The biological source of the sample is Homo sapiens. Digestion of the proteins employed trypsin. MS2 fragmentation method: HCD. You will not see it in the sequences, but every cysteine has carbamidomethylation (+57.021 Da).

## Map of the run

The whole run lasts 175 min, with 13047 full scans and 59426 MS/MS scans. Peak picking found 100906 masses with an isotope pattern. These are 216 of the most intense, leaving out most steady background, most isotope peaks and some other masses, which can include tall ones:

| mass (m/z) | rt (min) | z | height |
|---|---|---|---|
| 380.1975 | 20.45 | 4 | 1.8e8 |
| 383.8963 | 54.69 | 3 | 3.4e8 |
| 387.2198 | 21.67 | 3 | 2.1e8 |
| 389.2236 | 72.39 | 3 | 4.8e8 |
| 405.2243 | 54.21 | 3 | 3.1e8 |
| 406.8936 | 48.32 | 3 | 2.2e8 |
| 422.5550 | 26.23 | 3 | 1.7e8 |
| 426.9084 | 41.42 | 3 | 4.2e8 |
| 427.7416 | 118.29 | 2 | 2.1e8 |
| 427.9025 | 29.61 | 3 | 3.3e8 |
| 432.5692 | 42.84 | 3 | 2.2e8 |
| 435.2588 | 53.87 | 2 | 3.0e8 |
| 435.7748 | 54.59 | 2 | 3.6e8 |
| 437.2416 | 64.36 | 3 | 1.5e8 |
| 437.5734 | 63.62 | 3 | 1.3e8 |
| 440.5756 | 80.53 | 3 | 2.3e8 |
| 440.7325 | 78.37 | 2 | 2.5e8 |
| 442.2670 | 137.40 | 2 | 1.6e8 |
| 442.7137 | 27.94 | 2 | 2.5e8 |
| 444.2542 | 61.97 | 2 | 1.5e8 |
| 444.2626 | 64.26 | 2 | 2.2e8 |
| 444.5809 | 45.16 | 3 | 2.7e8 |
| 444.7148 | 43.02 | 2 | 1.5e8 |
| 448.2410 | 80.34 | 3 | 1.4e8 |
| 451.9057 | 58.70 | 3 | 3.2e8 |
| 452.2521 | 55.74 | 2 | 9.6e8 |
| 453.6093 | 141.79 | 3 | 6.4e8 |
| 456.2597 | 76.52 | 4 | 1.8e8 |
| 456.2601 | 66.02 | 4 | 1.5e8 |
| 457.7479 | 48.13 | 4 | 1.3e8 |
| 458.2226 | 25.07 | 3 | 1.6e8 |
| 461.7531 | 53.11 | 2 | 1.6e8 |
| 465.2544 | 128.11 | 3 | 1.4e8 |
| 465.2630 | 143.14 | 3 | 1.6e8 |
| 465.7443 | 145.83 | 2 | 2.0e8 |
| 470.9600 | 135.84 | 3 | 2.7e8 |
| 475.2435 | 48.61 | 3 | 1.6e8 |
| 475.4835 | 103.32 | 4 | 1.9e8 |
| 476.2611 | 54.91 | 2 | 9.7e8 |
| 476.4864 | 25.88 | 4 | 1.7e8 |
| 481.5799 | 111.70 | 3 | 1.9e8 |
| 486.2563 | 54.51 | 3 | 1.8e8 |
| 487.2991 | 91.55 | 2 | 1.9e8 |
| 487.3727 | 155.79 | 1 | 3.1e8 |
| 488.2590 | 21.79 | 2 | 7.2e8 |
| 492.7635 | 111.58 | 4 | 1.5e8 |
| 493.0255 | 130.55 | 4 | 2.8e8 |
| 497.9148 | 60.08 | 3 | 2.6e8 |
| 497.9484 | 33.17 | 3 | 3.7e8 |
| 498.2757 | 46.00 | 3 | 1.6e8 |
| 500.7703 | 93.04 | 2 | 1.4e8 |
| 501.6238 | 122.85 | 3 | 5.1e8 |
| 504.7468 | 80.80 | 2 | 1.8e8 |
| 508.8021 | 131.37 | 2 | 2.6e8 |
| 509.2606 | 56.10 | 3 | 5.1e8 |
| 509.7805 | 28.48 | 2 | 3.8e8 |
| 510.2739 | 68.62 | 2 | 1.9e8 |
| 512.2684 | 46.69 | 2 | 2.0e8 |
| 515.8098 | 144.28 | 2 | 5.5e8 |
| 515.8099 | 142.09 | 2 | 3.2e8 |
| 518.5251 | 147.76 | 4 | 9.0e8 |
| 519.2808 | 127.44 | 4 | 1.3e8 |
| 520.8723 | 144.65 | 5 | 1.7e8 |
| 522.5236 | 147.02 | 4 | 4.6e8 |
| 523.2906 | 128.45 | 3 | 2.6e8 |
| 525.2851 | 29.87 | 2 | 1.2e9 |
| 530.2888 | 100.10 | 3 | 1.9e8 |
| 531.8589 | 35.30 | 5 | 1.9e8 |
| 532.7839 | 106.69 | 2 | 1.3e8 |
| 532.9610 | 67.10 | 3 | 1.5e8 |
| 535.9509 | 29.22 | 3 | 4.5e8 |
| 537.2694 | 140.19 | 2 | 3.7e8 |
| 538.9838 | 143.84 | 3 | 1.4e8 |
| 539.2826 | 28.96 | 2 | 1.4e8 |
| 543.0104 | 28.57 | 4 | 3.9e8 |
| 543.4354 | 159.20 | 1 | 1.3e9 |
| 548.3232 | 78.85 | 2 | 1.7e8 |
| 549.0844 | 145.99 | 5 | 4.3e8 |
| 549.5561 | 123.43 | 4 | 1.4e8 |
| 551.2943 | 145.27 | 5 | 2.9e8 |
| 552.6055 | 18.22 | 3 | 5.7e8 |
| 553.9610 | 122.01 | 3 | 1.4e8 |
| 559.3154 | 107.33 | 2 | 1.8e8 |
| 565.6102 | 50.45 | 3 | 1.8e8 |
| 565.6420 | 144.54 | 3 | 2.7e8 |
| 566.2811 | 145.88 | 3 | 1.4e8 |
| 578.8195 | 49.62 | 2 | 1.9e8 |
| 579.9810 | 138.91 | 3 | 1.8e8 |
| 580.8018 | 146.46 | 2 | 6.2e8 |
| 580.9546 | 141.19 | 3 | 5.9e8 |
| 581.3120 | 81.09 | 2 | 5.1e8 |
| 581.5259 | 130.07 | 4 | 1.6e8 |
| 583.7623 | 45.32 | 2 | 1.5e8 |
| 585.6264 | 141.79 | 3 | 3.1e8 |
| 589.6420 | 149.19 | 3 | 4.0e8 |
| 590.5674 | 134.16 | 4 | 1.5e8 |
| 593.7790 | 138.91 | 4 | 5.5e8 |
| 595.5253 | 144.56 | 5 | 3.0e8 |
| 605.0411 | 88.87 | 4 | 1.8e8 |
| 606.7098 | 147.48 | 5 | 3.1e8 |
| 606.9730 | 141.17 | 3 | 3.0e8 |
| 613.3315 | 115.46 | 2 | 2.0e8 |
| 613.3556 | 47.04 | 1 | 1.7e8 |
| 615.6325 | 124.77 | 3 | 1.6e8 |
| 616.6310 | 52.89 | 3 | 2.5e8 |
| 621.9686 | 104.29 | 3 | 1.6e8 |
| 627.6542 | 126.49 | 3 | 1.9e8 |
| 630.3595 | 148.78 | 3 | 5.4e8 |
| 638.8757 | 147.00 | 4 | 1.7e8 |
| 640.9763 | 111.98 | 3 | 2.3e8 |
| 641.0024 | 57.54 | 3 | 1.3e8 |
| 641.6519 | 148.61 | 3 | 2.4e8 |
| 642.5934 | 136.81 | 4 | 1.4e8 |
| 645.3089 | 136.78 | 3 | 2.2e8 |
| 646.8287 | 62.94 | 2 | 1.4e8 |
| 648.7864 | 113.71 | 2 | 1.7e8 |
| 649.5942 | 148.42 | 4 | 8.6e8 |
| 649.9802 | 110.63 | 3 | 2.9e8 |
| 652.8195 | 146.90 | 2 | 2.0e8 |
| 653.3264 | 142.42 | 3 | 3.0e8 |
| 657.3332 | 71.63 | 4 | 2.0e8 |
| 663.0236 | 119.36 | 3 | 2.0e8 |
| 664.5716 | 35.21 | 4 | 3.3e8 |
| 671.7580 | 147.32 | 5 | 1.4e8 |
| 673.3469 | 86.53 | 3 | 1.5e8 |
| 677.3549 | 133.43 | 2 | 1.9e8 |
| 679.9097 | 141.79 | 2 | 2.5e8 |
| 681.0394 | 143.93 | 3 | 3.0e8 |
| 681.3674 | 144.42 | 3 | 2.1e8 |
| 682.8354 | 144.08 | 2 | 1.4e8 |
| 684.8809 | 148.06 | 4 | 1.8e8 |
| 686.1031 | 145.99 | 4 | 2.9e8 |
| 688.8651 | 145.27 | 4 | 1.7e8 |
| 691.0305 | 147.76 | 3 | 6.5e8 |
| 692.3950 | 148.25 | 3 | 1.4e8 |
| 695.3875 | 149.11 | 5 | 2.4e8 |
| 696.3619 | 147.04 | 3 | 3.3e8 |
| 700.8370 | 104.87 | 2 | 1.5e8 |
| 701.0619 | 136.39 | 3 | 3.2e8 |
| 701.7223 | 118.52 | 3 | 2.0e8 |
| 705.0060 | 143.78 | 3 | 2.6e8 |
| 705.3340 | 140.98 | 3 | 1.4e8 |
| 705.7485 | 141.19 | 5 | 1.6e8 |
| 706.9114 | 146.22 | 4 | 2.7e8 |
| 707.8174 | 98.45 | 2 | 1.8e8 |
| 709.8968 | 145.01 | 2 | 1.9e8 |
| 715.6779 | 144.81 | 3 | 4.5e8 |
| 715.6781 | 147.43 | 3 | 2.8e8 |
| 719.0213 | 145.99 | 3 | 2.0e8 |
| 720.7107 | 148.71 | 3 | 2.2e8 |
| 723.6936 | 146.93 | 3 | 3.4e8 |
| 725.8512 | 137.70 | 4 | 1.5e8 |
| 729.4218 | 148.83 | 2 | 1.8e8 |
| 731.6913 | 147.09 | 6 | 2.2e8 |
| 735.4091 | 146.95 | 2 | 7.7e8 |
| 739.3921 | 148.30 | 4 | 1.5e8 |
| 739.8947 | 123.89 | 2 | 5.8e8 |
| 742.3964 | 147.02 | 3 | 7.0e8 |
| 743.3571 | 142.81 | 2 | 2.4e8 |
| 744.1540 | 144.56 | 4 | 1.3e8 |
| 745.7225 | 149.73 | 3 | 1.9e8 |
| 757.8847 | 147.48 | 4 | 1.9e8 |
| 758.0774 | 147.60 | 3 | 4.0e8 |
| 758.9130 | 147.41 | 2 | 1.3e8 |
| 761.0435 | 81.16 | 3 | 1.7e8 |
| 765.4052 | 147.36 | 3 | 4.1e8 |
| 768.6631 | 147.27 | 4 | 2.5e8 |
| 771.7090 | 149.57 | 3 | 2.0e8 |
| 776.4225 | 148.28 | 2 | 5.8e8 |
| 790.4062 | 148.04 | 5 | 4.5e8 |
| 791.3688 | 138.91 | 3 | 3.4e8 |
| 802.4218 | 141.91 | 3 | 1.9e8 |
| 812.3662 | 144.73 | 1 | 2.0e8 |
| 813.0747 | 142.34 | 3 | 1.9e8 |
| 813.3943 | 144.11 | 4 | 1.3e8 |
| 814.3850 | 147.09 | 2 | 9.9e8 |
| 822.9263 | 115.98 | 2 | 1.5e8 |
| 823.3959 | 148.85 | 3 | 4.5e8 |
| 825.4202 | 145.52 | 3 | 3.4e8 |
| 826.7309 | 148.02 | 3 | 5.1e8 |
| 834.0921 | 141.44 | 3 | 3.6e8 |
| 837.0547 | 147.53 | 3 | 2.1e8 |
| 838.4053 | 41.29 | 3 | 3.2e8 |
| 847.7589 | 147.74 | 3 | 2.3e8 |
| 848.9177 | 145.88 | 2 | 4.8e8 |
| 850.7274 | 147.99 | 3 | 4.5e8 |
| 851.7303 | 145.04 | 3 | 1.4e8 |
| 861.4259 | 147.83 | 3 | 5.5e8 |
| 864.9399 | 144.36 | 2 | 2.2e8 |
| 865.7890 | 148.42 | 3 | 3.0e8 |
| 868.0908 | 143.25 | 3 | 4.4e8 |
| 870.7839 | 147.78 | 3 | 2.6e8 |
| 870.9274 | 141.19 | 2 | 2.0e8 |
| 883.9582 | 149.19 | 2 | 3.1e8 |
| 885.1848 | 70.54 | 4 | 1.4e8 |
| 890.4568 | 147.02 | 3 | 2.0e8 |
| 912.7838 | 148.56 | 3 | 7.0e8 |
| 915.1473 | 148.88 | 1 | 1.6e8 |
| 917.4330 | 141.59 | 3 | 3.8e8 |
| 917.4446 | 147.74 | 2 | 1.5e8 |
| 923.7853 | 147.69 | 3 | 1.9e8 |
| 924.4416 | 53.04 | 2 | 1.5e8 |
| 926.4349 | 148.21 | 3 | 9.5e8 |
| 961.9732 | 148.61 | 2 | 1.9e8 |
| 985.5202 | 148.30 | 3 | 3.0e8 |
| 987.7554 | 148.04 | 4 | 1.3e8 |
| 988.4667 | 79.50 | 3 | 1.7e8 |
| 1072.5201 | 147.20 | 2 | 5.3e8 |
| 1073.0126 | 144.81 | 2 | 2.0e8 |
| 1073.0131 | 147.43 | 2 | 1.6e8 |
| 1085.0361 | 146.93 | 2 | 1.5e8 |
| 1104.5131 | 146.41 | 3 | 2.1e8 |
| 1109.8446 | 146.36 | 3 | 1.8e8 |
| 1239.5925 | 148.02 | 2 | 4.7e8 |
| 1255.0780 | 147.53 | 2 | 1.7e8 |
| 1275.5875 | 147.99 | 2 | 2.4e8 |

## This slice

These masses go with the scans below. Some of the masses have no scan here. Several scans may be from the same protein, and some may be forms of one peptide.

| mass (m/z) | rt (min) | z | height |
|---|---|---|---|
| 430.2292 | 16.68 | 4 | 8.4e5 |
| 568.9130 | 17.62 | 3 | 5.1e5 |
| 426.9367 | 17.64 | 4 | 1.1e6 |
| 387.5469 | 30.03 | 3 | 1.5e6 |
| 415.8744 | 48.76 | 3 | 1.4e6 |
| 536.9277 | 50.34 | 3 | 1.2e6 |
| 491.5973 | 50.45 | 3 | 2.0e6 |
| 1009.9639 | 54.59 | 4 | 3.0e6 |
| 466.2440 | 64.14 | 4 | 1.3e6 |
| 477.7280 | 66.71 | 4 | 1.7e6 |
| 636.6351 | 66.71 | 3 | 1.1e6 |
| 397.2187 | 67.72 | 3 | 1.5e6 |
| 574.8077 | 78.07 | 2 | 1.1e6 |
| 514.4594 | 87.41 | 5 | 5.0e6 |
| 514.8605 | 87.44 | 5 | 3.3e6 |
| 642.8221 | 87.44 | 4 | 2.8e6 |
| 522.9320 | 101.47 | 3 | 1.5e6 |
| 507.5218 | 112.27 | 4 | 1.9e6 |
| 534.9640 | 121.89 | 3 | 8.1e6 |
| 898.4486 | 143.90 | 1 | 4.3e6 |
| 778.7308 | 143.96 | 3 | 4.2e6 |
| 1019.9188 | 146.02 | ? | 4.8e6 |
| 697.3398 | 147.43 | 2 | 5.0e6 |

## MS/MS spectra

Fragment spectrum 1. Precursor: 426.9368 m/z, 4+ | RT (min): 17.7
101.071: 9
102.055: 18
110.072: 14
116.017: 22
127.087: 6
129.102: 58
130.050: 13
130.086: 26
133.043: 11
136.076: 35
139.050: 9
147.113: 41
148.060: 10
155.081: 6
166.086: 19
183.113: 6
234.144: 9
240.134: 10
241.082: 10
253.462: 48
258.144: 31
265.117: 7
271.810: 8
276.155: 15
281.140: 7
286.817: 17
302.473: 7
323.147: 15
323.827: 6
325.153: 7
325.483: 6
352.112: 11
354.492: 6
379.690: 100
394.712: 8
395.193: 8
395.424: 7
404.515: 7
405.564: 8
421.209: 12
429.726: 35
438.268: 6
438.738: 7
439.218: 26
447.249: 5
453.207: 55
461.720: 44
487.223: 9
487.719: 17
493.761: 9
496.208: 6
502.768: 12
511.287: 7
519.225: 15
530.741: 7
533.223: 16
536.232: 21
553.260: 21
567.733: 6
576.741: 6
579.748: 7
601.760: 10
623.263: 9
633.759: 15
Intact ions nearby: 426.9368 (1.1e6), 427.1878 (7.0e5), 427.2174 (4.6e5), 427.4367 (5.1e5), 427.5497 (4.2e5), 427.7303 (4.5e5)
ID: LGRRCDM(ox)CSNYEK - 99%
What each peak is:
379.690: b6^2
129.102: y1-18
453.207: b7^2
253.462: b6^3
147.113: y1
136.076: imm. Y
258.144: y2-18
439.218: y3
130.086: y1-17
536.232: y4-17
553.260: y4
102.055: imm. E
533.223: b8^2
633.759: b10^2
276.155: y2
421.209: y3-18
133.043: imm. C(cam)
623.263: y5-17
302.473: b7^3
576.741: b9^2
567.733: b9-18^2

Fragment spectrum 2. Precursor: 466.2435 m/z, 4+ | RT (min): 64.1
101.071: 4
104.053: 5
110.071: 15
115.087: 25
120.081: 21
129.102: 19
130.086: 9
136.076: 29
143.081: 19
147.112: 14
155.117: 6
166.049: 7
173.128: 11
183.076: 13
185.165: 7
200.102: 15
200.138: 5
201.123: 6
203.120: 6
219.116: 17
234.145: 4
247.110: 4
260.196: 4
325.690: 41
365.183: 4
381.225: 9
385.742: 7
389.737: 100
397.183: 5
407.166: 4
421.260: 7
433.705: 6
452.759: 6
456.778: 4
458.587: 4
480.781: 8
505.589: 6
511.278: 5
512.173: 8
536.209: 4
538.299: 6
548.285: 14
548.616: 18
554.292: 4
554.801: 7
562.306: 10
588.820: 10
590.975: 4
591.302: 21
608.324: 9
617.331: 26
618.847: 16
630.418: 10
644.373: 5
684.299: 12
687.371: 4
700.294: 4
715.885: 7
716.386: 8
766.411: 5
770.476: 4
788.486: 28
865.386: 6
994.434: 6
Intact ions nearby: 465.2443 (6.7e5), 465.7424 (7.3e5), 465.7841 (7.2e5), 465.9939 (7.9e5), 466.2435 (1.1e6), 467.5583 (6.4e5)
ID: AQETGHLVMDVRRYGK with an M+2 precursor - 99%
What each peak is:
389.737: y6^2
136.076: imm. Y
129.102: y1-18
618.847: y10^2
110.071: imm. H
200.102: b2
147.112: y1
183.076: b2-17
562.306: y9^2
381.225: y6-17^2
130.086: y1-17
716.386: y12^2 iso1
715.885: y12^2
511.278: y13^3
766.411: y13^2
104.053: imm. M
458.587: y11^3
101.071: imm. Q
554.292: y14^3
687.371: y11^2

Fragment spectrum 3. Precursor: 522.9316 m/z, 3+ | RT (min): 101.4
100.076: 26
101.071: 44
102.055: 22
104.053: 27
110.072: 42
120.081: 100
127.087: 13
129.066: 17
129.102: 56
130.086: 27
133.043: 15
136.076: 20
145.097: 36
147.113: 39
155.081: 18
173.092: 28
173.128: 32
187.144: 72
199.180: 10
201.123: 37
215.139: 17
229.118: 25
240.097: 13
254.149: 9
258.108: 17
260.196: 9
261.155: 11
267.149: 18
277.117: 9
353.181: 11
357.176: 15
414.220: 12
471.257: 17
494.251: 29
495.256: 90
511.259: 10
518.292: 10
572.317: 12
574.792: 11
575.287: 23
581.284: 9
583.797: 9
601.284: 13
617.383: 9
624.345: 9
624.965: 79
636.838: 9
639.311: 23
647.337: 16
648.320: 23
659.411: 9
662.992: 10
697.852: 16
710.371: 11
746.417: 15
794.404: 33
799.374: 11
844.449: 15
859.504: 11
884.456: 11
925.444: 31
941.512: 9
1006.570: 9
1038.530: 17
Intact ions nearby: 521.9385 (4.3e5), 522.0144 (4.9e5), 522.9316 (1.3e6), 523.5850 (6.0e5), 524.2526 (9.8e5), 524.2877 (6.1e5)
ID: ATVEQLMFEEKNK - 99%
What each peak is:
120.081: imm. F
129.102: y1-18
101.071: imm. Q
147.113: y1
145.097: a2
794.404: y6
925.444: y7
173.092: b2
130.086: y1-17
104.053: imm. M
639.311: y10-18^2
648.320: y10^2
575.287: y9-17^2
102.055: imm. E
155.081: b2-18
1038.530: y8
697.852: y11^2
647.337: y5
357.176: internal VEQ
261.155: y2
574.792: y9-18^2
518.292: y4
254.149: b3-18
583.797: y9^2

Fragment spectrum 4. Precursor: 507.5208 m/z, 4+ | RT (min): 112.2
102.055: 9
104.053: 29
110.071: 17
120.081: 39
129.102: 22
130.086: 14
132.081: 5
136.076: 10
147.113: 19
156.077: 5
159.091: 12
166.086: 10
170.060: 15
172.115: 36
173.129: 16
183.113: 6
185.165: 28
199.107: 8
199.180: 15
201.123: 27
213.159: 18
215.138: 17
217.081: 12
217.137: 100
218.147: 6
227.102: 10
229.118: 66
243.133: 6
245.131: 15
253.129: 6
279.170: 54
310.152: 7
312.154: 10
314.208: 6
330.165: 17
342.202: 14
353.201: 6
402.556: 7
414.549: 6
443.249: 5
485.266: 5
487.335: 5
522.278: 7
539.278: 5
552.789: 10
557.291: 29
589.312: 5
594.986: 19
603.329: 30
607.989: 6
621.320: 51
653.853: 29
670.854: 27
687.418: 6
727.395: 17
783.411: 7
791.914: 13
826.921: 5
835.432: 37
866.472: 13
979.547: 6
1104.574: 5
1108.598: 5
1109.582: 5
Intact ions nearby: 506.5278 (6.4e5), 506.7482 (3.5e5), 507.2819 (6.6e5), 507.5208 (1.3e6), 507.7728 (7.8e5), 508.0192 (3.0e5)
ID: MIISELVHNNLRGSSSAAK - 99%
What each peak is:
217.137: a2
621.320: y12^2
835.432: y16^2
104.053: imm. M
557.291: y16^3
185.165: internal LV-28
670.854: y13^2
201.123: y2-17
129.102: y1-18
147.113: y1
594.986: y17^3
213.159: internal LV
215.138: internal EL-28
330.165: internal ISE
110.071: imm. H
727.395: y14^2
245.131: b2
342.202: internal ELV
130.086: y1-17
791.914: y15^2
217.081: internal SE
552.789: y11^2
312.154: internal ISE-18
102.055: imm. E
522.278: b14^3
783.411: y15-17^2
314.208: internal IIS
218.147: y2
243.133: internal EL
414.549: y12^3
826.921: y16-17^2
1104.574: y11
485.266: y14^3
443.249: internal IISE

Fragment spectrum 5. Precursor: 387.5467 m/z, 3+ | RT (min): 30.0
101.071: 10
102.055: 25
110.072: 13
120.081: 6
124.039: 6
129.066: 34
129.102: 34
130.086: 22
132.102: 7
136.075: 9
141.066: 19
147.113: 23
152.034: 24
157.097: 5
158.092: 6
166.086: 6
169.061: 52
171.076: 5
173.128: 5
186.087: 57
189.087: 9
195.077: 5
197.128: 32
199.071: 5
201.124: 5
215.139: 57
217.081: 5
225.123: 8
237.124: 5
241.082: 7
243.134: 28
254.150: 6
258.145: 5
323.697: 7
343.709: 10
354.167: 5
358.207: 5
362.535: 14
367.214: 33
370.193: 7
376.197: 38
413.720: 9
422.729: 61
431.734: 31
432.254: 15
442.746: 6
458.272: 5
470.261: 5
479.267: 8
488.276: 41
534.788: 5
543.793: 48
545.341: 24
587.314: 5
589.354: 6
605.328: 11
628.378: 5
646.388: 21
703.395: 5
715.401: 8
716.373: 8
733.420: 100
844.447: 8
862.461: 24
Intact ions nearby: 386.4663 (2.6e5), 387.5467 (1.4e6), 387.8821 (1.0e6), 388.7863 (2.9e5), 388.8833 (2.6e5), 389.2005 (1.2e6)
ID: GQLESTLREK - 99%
What each peak is:
733.420: y6
422.729: y7-18^2
186.087: b2
215.139: internal TL
169.061: b2-17
543.793: y9-17^2
488.276: y8^2
129.102: y1-18
367.214: y6^2
197.128: internal TL-18
431.734: y7^2
243.134: internal LE
102.055: imm. E
545.341: y4
862.461: y7
147.113: y1
130.086: y1-17
646.388: y5
432.254: y3
101.071: imm. Q
189.087: internal ST
844.447: y7-18
225.123: internal LE-18
479.267: y8-18^2
323.697: y5^2
158.092: a2
217.081: internal ES
171.076: internal ST-18
199.071: internal ES-18
358.207: y6-18^2
628.378: y5-18
458.272: internal STLR
258.145: y2-18

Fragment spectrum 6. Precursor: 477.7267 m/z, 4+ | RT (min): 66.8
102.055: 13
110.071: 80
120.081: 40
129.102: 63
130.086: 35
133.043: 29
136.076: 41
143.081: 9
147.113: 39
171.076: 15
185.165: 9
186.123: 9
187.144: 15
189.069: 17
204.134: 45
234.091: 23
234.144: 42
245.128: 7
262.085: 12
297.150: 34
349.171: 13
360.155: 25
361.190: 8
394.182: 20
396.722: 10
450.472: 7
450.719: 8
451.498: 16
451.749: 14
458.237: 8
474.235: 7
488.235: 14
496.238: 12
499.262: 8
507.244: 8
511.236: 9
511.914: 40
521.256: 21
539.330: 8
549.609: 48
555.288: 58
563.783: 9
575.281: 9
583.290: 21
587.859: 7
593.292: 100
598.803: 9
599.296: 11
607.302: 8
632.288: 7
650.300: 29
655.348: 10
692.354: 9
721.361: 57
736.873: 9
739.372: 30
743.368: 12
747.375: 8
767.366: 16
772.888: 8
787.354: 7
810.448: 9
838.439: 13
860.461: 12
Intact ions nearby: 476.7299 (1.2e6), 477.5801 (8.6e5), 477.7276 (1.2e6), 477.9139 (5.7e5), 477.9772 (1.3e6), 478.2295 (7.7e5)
ID: CTLAARVDSFHESTEGK - 99%
What each peak is:
110.071: imm. H
129.102: y1-18
549.609: y15^3
204.134: y2
120.081: imm. F
511.914: y14^3
147.113: y1
130.086: y1-17
133.043: a1
650.300: y6
234.091: a2
521.256: y5
583.290: y16^3
394.182: y7^2
767.366: y14^2
488.235: y13^3
102.055: imm. E
262.085: b2
186.123: y2-18
511.236: y9^2
458.237: internal RVDS
787.354: y7
632.288: y6-18

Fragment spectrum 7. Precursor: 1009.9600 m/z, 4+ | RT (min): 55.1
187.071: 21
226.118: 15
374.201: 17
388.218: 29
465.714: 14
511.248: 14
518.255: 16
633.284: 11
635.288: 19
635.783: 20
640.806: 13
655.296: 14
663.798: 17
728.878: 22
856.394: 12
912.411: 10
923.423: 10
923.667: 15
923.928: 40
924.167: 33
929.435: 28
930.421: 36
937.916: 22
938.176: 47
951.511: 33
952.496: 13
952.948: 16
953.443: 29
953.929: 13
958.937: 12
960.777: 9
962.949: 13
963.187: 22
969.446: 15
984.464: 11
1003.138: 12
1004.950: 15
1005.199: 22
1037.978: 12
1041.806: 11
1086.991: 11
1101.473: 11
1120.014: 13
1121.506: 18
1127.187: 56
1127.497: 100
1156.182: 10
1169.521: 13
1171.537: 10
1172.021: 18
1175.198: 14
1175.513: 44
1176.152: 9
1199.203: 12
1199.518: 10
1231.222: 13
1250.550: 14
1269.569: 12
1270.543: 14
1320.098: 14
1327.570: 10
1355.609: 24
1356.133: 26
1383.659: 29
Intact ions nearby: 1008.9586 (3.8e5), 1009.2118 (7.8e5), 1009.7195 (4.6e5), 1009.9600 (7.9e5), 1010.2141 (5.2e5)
ID: none found

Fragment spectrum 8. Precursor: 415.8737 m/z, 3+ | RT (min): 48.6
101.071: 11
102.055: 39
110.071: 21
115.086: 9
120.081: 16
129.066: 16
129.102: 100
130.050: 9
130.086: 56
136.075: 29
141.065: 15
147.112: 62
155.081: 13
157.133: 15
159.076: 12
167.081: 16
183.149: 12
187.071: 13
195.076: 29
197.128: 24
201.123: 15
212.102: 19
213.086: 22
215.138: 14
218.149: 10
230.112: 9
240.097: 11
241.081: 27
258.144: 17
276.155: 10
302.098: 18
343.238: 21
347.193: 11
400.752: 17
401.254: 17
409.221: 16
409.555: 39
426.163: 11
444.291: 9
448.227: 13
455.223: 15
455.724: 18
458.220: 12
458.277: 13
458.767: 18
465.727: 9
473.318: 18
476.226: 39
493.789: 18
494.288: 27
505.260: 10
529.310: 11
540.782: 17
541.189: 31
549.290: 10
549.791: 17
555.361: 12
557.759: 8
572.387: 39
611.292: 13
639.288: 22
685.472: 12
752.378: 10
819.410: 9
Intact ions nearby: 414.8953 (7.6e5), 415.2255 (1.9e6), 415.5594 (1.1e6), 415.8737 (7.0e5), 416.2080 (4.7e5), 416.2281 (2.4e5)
ID: ELNHYLEAEK - 99%
What each peak is:
129.102: y1-18
147.112: y1
130.086: y1-17
476.226: y4
102.055: a1
136.075: imm. Y
639.288: b5-18
110.071: imm. H
549.791: y9-18^2
258.144: y2-18
215.138: a2
458.220: y4-18
347.193: y3
752.378: y6
276.155: y2
230.112: y4-17^2

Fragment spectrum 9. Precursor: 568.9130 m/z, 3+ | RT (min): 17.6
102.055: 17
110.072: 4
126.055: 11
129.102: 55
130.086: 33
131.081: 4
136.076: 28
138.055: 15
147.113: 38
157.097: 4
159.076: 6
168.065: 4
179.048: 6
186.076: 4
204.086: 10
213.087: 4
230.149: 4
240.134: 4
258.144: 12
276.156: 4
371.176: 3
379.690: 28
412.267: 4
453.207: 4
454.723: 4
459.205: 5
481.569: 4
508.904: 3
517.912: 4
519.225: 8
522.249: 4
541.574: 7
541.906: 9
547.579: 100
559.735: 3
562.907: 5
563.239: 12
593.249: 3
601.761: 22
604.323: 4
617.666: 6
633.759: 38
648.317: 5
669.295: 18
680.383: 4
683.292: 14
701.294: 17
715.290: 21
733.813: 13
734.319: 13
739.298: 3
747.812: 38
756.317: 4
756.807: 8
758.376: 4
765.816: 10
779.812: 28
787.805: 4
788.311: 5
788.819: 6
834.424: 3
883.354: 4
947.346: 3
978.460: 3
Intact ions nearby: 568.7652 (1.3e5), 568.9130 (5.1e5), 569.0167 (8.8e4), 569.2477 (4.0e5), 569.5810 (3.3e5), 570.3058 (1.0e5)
Same neutral mass as scan 1, at another charge and at about the same time. Recurring here: that scan's b6^2, b7^2, b10^2, y1 and y2.
ID: LGRRCDM(ox)CSNYEK - 90%
What each peak is:
547.579: precursor-64^3
129.102: y1-18
147.113: y1
633.759: b10^2
130.086: y1-17
379.690: b6^2
136.076: imm. Y
779.812: b12^2
715.290: b11^2
102.055: imm. E
563.239: precursor-17^3
258.144: y2-18
788.819: y12-17^2 iso2
562.907: precursor-18^3
788.311: y12-17^2 iso1
787.805: y12-17^2
883.354: y7-64
453.207: b7^2
276.156: y2
758.376: b6
371.176: b6-17^2

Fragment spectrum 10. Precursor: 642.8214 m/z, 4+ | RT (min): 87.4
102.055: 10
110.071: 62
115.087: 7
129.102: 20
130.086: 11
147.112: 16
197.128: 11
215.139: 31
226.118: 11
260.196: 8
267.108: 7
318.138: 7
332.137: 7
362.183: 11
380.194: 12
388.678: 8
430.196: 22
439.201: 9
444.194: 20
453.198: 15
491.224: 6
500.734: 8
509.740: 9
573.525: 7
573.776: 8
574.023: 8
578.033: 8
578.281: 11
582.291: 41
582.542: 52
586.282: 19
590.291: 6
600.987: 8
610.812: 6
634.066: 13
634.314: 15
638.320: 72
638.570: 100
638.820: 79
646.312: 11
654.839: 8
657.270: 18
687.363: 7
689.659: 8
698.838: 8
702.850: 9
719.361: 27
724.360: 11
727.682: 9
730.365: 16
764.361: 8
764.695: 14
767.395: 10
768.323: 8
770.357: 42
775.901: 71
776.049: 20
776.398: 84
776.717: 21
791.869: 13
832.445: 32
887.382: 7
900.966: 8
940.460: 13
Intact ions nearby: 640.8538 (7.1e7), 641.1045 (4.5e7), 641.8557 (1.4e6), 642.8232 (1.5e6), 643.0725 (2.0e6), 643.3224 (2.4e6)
ID: ELHEVCHLLEQERQQHNQLK - 99%
What each peak is:
638.570: precursor-17^4
776.398: y12^2 iso1
638.820: precursor-17^4 iso1
638.320: precursor-18^4
775.901: y12^2
110.071: imm. H
770.357: b18^3
582.291: y9-17^2
832.445: y13^2
215.139: a2
719.361: y11^2
129.102: y1-18
776.049: y18^3
444.194: b7-18^2
730.365: y17^3
147.112: y1
453.198: b7^2
380.194: b3
362.183: b3-18
130.086: y1-17
767.395: y12-17^2
102.055: a1
727.682: b17^3
509.740: b8^2
689.659: b16^3
260.196: y2
600.987: y14^3
500.734: b8-18^2
654.839: y10^2
768.323: b6
900.966: y14^2
267.108: internal HE
887.382: b7-18
590.291: b5-18
491.224: b4-18

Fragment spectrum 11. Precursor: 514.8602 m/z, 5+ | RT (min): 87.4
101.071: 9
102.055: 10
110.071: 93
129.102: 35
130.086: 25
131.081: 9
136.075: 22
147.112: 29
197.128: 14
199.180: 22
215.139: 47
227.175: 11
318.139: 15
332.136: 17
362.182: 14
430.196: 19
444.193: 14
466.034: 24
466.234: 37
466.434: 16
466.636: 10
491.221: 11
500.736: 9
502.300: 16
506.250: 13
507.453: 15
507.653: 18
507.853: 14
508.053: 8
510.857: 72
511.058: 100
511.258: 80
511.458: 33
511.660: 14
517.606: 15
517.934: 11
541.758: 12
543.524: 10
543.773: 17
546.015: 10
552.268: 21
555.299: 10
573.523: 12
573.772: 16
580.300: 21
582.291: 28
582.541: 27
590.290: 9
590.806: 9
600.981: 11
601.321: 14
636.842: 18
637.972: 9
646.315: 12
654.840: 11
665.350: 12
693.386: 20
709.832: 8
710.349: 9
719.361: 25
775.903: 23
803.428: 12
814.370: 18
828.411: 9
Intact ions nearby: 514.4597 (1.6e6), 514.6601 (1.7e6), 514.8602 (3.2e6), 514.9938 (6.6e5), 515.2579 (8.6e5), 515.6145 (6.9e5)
ID: ELHEVCHLLEQERQQHNQLK with an M+2 precursor - 90%
What each peak is:
511.058: precursor-17^5
110.071: imm. H
511.258: precursor-17^5 iso1
510.857: precursor-18^5
215.139: a2
466.234: y18^5 iso1
129.102: y1-18
511.458: precursor-17^5 iso2
147.112: y1
719.361: y11^2
130.086: y1-17
466.034: y18^5
775.903: y12^2
199.180: internal LL-28
502.300: y4
466.434: y18^5 iso2
517.606: y12^3
511.660: precursor-17^5 iso3
444.193: b7-18^2
601.321: y14^3 iso1
362.182: b3-18
654.840: y10^2
600.981: y14^3
491.221: b4-18
227.175: internal LL
555.299: y13^3
102.055: a1
466.636: y18^5 iso3
500.736: b8-18^2
590.290: b5-18
590.806: y9^2
101.071: imm. Q

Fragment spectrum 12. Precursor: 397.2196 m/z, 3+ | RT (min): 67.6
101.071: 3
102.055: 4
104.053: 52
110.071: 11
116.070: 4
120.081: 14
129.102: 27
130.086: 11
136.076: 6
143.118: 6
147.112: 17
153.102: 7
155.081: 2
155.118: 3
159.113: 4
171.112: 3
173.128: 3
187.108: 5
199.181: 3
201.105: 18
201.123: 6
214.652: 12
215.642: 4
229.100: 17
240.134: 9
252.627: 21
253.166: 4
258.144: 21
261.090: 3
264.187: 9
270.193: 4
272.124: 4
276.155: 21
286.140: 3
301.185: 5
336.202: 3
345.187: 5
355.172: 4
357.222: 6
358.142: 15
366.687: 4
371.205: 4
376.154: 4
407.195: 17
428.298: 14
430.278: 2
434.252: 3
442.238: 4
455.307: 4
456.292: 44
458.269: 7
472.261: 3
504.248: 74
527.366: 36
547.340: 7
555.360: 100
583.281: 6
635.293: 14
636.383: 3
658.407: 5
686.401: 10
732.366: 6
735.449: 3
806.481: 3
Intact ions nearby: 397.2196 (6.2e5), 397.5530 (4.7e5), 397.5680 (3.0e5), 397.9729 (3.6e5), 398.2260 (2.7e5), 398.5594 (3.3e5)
ID: LRSVVMPMEK - 99%
What each peak is:
555.360: b5
504.248: y4
104.053: imm. M
456.292: b4
527.366: a5
129.102: y1-18
276.155: y2
258.144: y2-18
252.627: y4^2
201.105: internal MP-28
229.100: internal MP
407.195: y3
147.112: y1
358.142: internal PME
635.293: y5
428.298: a4
130.086: y1-17
686.401: b6
357.222: b3
658.407: a6
187.108: internal SV
270.193: b2
102.055: imm. E
253.166: b2-17
159.113: internal SV-28
261.090: internal ME

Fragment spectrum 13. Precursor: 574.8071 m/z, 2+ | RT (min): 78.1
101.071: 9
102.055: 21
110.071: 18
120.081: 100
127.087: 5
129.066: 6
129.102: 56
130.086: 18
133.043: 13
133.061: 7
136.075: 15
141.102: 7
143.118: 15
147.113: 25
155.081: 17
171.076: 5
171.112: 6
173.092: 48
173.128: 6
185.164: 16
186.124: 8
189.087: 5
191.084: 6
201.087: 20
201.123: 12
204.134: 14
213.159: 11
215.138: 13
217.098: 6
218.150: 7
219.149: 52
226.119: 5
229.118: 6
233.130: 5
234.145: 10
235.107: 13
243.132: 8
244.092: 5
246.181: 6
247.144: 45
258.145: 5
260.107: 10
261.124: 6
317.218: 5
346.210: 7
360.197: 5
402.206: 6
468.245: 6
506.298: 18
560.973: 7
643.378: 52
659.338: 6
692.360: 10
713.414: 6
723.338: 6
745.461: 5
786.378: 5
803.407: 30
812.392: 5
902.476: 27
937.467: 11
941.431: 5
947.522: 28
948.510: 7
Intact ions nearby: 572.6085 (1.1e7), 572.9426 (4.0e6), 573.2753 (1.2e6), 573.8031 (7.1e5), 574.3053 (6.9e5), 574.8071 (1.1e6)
ID: VFVCPGTLQK - 90%
What each peak is:
120.081: imm. F
129.102: y1-18
643.378: y6
219.149: a2
247.144: b2
803.407: y7
902.476: y8
147.113: y1
130.086: y1-17
133.043: imm. C(cam)
101.071: imm. Q
346.210: b3
402.206: y7^2
258.145: y2-17
786.378: y7-17

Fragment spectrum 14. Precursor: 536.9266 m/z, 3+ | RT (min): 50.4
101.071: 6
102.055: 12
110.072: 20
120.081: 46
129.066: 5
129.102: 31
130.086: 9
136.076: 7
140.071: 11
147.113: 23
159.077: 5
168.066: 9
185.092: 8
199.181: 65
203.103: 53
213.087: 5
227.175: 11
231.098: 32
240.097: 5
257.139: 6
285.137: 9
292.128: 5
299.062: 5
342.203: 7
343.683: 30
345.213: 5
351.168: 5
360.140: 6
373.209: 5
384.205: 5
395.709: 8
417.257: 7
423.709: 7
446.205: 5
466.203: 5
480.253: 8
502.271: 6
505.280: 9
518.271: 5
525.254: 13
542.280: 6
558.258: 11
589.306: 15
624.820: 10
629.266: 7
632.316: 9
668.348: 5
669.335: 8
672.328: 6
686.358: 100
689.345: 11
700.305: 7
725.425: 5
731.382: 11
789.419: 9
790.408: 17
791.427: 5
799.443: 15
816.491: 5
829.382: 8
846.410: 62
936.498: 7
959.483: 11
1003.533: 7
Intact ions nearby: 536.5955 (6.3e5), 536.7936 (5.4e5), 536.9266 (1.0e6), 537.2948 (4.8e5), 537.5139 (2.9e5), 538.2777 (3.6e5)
ID: TEEASSGFLPGDRNK with an M+1 precursor - 99%
What each peak is:
686.358: y6
203.103: a2
120.081: imm. F
231.098: b2
129.102: y1-18
343.683: y6^2
147.113: y1
589.306: y5
799.443: y7
102.055: imm. E
689.345: y13^2
624.820: y12^2
130.086: y1-17
669.335: y6-17
417.257: y3
1003.533: y9
360.140: b3
502.271: y9^2
292.128: internal SGF
213.087: b2-18
668.348: y6-18
159.077: internal AS

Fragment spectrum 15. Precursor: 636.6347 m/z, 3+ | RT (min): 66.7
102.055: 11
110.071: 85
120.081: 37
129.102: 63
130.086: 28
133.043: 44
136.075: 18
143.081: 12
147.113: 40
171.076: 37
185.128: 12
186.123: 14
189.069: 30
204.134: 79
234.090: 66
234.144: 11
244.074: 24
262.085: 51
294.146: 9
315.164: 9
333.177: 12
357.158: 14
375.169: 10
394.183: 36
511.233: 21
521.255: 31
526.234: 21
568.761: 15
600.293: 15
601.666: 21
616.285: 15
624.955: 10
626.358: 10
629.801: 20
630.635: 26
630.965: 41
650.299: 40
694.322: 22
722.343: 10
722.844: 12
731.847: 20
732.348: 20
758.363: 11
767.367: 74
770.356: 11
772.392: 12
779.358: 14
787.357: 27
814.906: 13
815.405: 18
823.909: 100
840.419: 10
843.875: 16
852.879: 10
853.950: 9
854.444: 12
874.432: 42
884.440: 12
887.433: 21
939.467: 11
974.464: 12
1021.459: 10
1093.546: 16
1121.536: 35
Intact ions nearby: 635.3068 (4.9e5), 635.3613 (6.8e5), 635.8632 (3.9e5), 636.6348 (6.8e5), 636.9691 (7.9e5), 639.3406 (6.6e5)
The same neutral mass as scan 6, in a different charge state and at about the same time. The peaks in common include that scan's y1, y2, y5, y6, y7, y7^2, y9^2 and y14^2.
ID: CTLAARVDSFHESTEGK - 99%
What each peak is:
823.909: y15^2
110.071: imm. H
204.134: y2
767.367: y14^2
234.090: a2
129.102: y1-18
262.085: b2
133.043: a1
874.432: y16^2
630.965: precursor-17^3
650.299: y6
147.113: y1
120.081: imm. F
394.183: y7^2
1121.536: b10
521.255: y5
130.086: y1-17
787.357: y7
630.635: precursor-18^3
244.074: b2-18
694.322: b12^2
511.233: y9^2
887.433: b8
629.801: b11^2
731.847: y13^2
732.348: y13^2 iso1
815.405: y15-17^2
1093.546: a10
843.875: b15-18^2
357.158: b3-18
779.358: b14-18^2
186.123: y2-18
814.906: y15-18^2
722.844: y13-18^2
333.177: y3
143.081: internal AA
974.464: b9
185.128: internal LA
758.363: y14-18^2
102.055: imm. E
375.169: b3
852.879: b15^2
1021.459: y9
315.164: y3-18

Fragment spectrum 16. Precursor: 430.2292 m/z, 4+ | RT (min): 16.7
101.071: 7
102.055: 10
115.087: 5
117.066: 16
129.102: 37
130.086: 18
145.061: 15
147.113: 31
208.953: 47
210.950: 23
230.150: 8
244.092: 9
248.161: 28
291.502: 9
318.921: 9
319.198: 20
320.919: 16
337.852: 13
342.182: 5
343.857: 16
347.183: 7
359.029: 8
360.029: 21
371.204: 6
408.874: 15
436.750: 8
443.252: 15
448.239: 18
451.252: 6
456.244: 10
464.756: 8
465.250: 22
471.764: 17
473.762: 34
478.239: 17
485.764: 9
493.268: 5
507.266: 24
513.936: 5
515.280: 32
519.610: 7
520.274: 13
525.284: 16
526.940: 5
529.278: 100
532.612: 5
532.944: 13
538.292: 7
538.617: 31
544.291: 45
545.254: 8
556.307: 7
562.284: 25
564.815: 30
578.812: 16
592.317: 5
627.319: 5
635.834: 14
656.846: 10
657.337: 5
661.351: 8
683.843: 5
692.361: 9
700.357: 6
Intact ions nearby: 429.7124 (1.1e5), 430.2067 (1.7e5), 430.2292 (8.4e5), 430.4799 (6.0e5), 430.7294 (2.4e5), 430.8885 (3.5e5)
ID: SGSGRVRQTQVNEATK - 99%
What each peak is:
529.278: b10^2
129.102: y1-18
147.113: y1
248.161: y2
562.284: y5
465.250: b9^2
319.198: y3
448.239: y4
130.086: y1-17
578.812: b11^2
525.284: y14^3
117.066: a2
145.061: b2
635.834: b12^2
520.274: b10-18^2
102.055: imm. E
456.244: b9-18^2
244.092: internal NE
230.150: y2-18
661.351: y6
545.254: y5-17
101.071: imm. Q
700.357: b13^2
627.319: b12-17^2
342.182: b7-17^2

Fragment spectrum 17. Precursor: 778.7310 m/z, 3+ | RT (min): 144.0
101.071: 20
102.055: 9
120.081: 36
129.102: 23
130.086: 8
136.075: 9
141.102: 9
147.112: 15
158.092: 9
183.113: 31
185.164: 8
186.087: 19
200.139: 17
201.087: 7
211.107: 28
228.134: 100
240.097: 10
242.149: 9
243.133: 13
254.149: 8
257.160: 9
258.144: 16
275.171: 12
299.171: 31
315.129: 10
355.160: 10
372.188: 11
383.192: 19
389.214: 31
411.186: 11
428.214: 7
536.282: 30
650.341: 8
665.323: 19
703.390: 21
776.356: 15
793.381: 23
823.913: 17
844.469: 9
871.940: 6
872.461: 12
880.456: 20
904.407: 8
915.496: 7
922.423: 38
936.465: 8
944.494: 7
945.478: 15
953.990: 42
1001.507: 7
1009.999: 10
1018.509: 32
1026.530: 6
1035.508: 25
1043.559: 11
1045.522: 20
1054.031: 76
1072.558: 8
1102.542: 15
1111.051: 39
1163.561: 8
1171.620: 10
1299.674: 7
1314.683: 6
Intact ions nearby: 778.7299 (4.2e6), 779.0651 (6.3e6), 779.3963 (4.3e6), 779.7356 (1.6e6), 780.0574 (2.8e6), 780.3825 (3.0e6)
ID: INAEFLRAQQQLEQEFNQK - 99%
What each peak is:
228.134: b2
1054.031: y17^2
953.990: y15^2
1111.051: y18^2
922.423: y7
120.081: imm. F
1018.509: y16^2
299.171: b3
389.214: y3
536.282: y4
211.107: b2-17
1035.508: y8
129.102: y1-18
793.381: y6
880.456: y14^2
1045.522: y17-17^2
101.071: imm. Q
665.323: y5
186.087: internal NA
200.139: a2
823.913: y13^2
258.144: y2-17
1102.542: y18-17^2
945.478: y15-17^2
147.112: y1
776.356: y6-17
243.133: internal LE
275.171: y2
411.186: b4-17
1043.559: b9
372.188: y3-17
315.129: internal NAE
1171.620: b10
1009.999: y16-17^2
102.055: imm. E
158.092: internal NA-28
257.160: y2-18
242.149: internal QL
844.469: b7
1163.561: y9
650.341: b11^2
904.407: y7-18
130.086: y1-17
428.214: b4
915.496: b8
1299.674: b11
201.087: internal AE
871.940: y14-17^2
1026.530: b9-17

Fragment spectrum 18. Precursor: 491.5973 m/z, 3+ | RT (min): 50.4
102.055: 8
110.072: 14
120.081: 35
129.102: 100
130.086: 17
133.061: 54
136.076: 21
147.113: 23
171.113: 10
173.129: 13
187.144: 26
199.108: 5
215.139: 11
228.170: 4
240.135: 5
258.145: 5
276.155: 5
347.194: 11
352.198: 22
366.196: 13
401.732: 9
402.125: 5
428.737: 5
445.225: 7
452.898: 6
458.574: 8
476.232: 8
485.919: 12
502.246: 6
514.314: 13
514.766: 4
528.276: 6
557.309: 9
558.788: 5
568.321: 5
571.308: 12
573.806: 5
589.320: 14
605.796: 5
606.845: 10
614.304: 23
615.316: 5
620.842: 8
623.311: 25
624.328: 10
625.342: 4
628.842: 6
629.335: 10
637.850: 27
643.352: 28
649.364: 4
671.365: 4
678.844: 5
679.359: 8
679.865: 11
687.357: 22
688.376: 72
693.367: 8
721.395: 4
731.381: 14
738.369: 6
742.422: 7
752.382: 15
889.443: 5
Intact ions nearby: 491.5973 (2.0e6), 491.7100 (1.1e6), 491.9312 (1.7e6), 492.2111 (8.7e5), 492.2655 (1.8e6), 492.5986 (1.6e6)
Relative to scan 8, the neutral mass is about 227.17 Da heavier. Shared peaks include that scan's y1, y2, y3, y4 and y6.
ID: VKELNHYLEAEK - 99%
What each peak is:
129.102: y1-18
623.311: y10^2
147.113: y1
614.304: y10-18^2
352.198: b6-18^2
687.357: y11^2
136.076: imm. Y
130.086: y1-17
752.382: y6
589.320: y5
110.072: imm. H
485.919: precursor-17^3
571.308: y5-18
347.194: y3
476.232: y4
102.055: imm. E
458.574: y11^3
445.225: y7^2
502.246: y8^2
678.844: y11-17^2
276.155: y2
558.788: y9^2
258.145: y2-18
889.443: y7
228.170: b2
721.395: b6

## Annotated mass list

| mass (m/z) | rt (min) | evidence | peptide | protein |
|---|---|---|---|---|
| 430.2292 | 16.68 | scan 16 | SGSGRVRQTQVNEATK | PRPF31 |
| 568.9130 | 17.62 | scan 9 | LGRRCDM(ox)CSNYEK | RABEP1 |
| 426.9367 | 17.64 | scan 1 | LGRRCDM(ox)CSNYEK | RABEP1 |
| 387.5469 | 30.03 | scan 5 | GQLESTLREK | RABEP1 |
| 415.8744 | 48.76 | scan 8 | ELNHYLEAEK | RABEP1 |
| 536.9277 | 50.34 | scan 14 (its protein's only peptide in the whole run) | TEEASSGFLPGDRNK with an M+1 precursor | LMO7 (rests on one peptide) |
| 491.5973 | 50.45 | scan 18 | VKELNHYLEAEK | RABEP1 |
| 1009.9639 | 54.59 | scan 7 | not assigned | - |
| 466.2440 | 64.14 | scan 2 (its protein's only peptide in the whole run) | AQETGHLVMDVRRYGK with an M+2 precursor | LMO7 (rests on one peptide) |
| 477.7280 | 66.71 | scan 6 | CTLAARVDSFHESTEGK | PRPF31 |
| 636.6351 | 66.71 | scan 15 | CTLAARVDSFHESTEGK | PRPF31 |
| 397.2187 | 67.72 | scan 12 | LRSVVMPMEK | RABEP1 |
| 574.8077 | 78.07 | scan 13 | VFVCPGTLQK | ADGRL1 |
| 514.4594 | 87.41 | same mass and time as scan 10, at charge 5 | ELHEVCHLLEQERQQHNQLK | RABEP1 |
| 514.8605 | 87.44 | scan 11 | ELHEVCHLLEQERQQHNQLK with an M+2 precursor | RABEP1 |
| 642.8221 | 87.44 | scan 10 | ELHEVCHLLEQERQQHNQLK | RABEP1 |
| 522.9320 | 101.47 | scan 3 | ATVEQLMFEEKNK | RABEP1 |
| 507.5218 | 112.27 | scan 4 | MIISELVHNNLRGSSSAAK | ADGRL1 |
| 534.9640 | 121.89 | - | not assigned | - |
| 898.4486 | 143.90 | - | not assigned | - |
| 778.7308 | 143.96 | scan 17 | INAEFLRAQQQLEQEFNQK | RABEP1 |
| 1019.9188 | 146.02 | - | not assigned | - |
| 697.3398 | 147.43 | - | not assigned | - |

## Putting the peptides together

- Scans 1, 3, 5, 8, 9, 10, 11, 12, 17 and 18: 8 peptides of Rab GTPase-binding effector protein 1 (RABEP1, Q15276). These scans cover residues 24-42, 184-193, 217-228, 258-277, 529-541, 756-765 and 791-803 of its 862 residues.
- Scans 2 and 14: 2 peptides of LIM domain only protein 7 (LMO7, Q8WWI1). These scans cover residues 1111-1126 and 1406-1420 of its 1683 residues.
- Scans 4 and 13: 2 peptides of Adhesion G protein-coupled receptor L1 (ADGRL1, O94910). These scans cover residues 137-146 and 1283-1301 of its 1474 residues.
- Scans 6, 15 and 16: 2 peptides of U4/U6 small nuclear ribonucleoprotein Prp31 (PRPF31, Q8WWY3). These scans cover residues 299-315 and 402-417 of its 499 residues.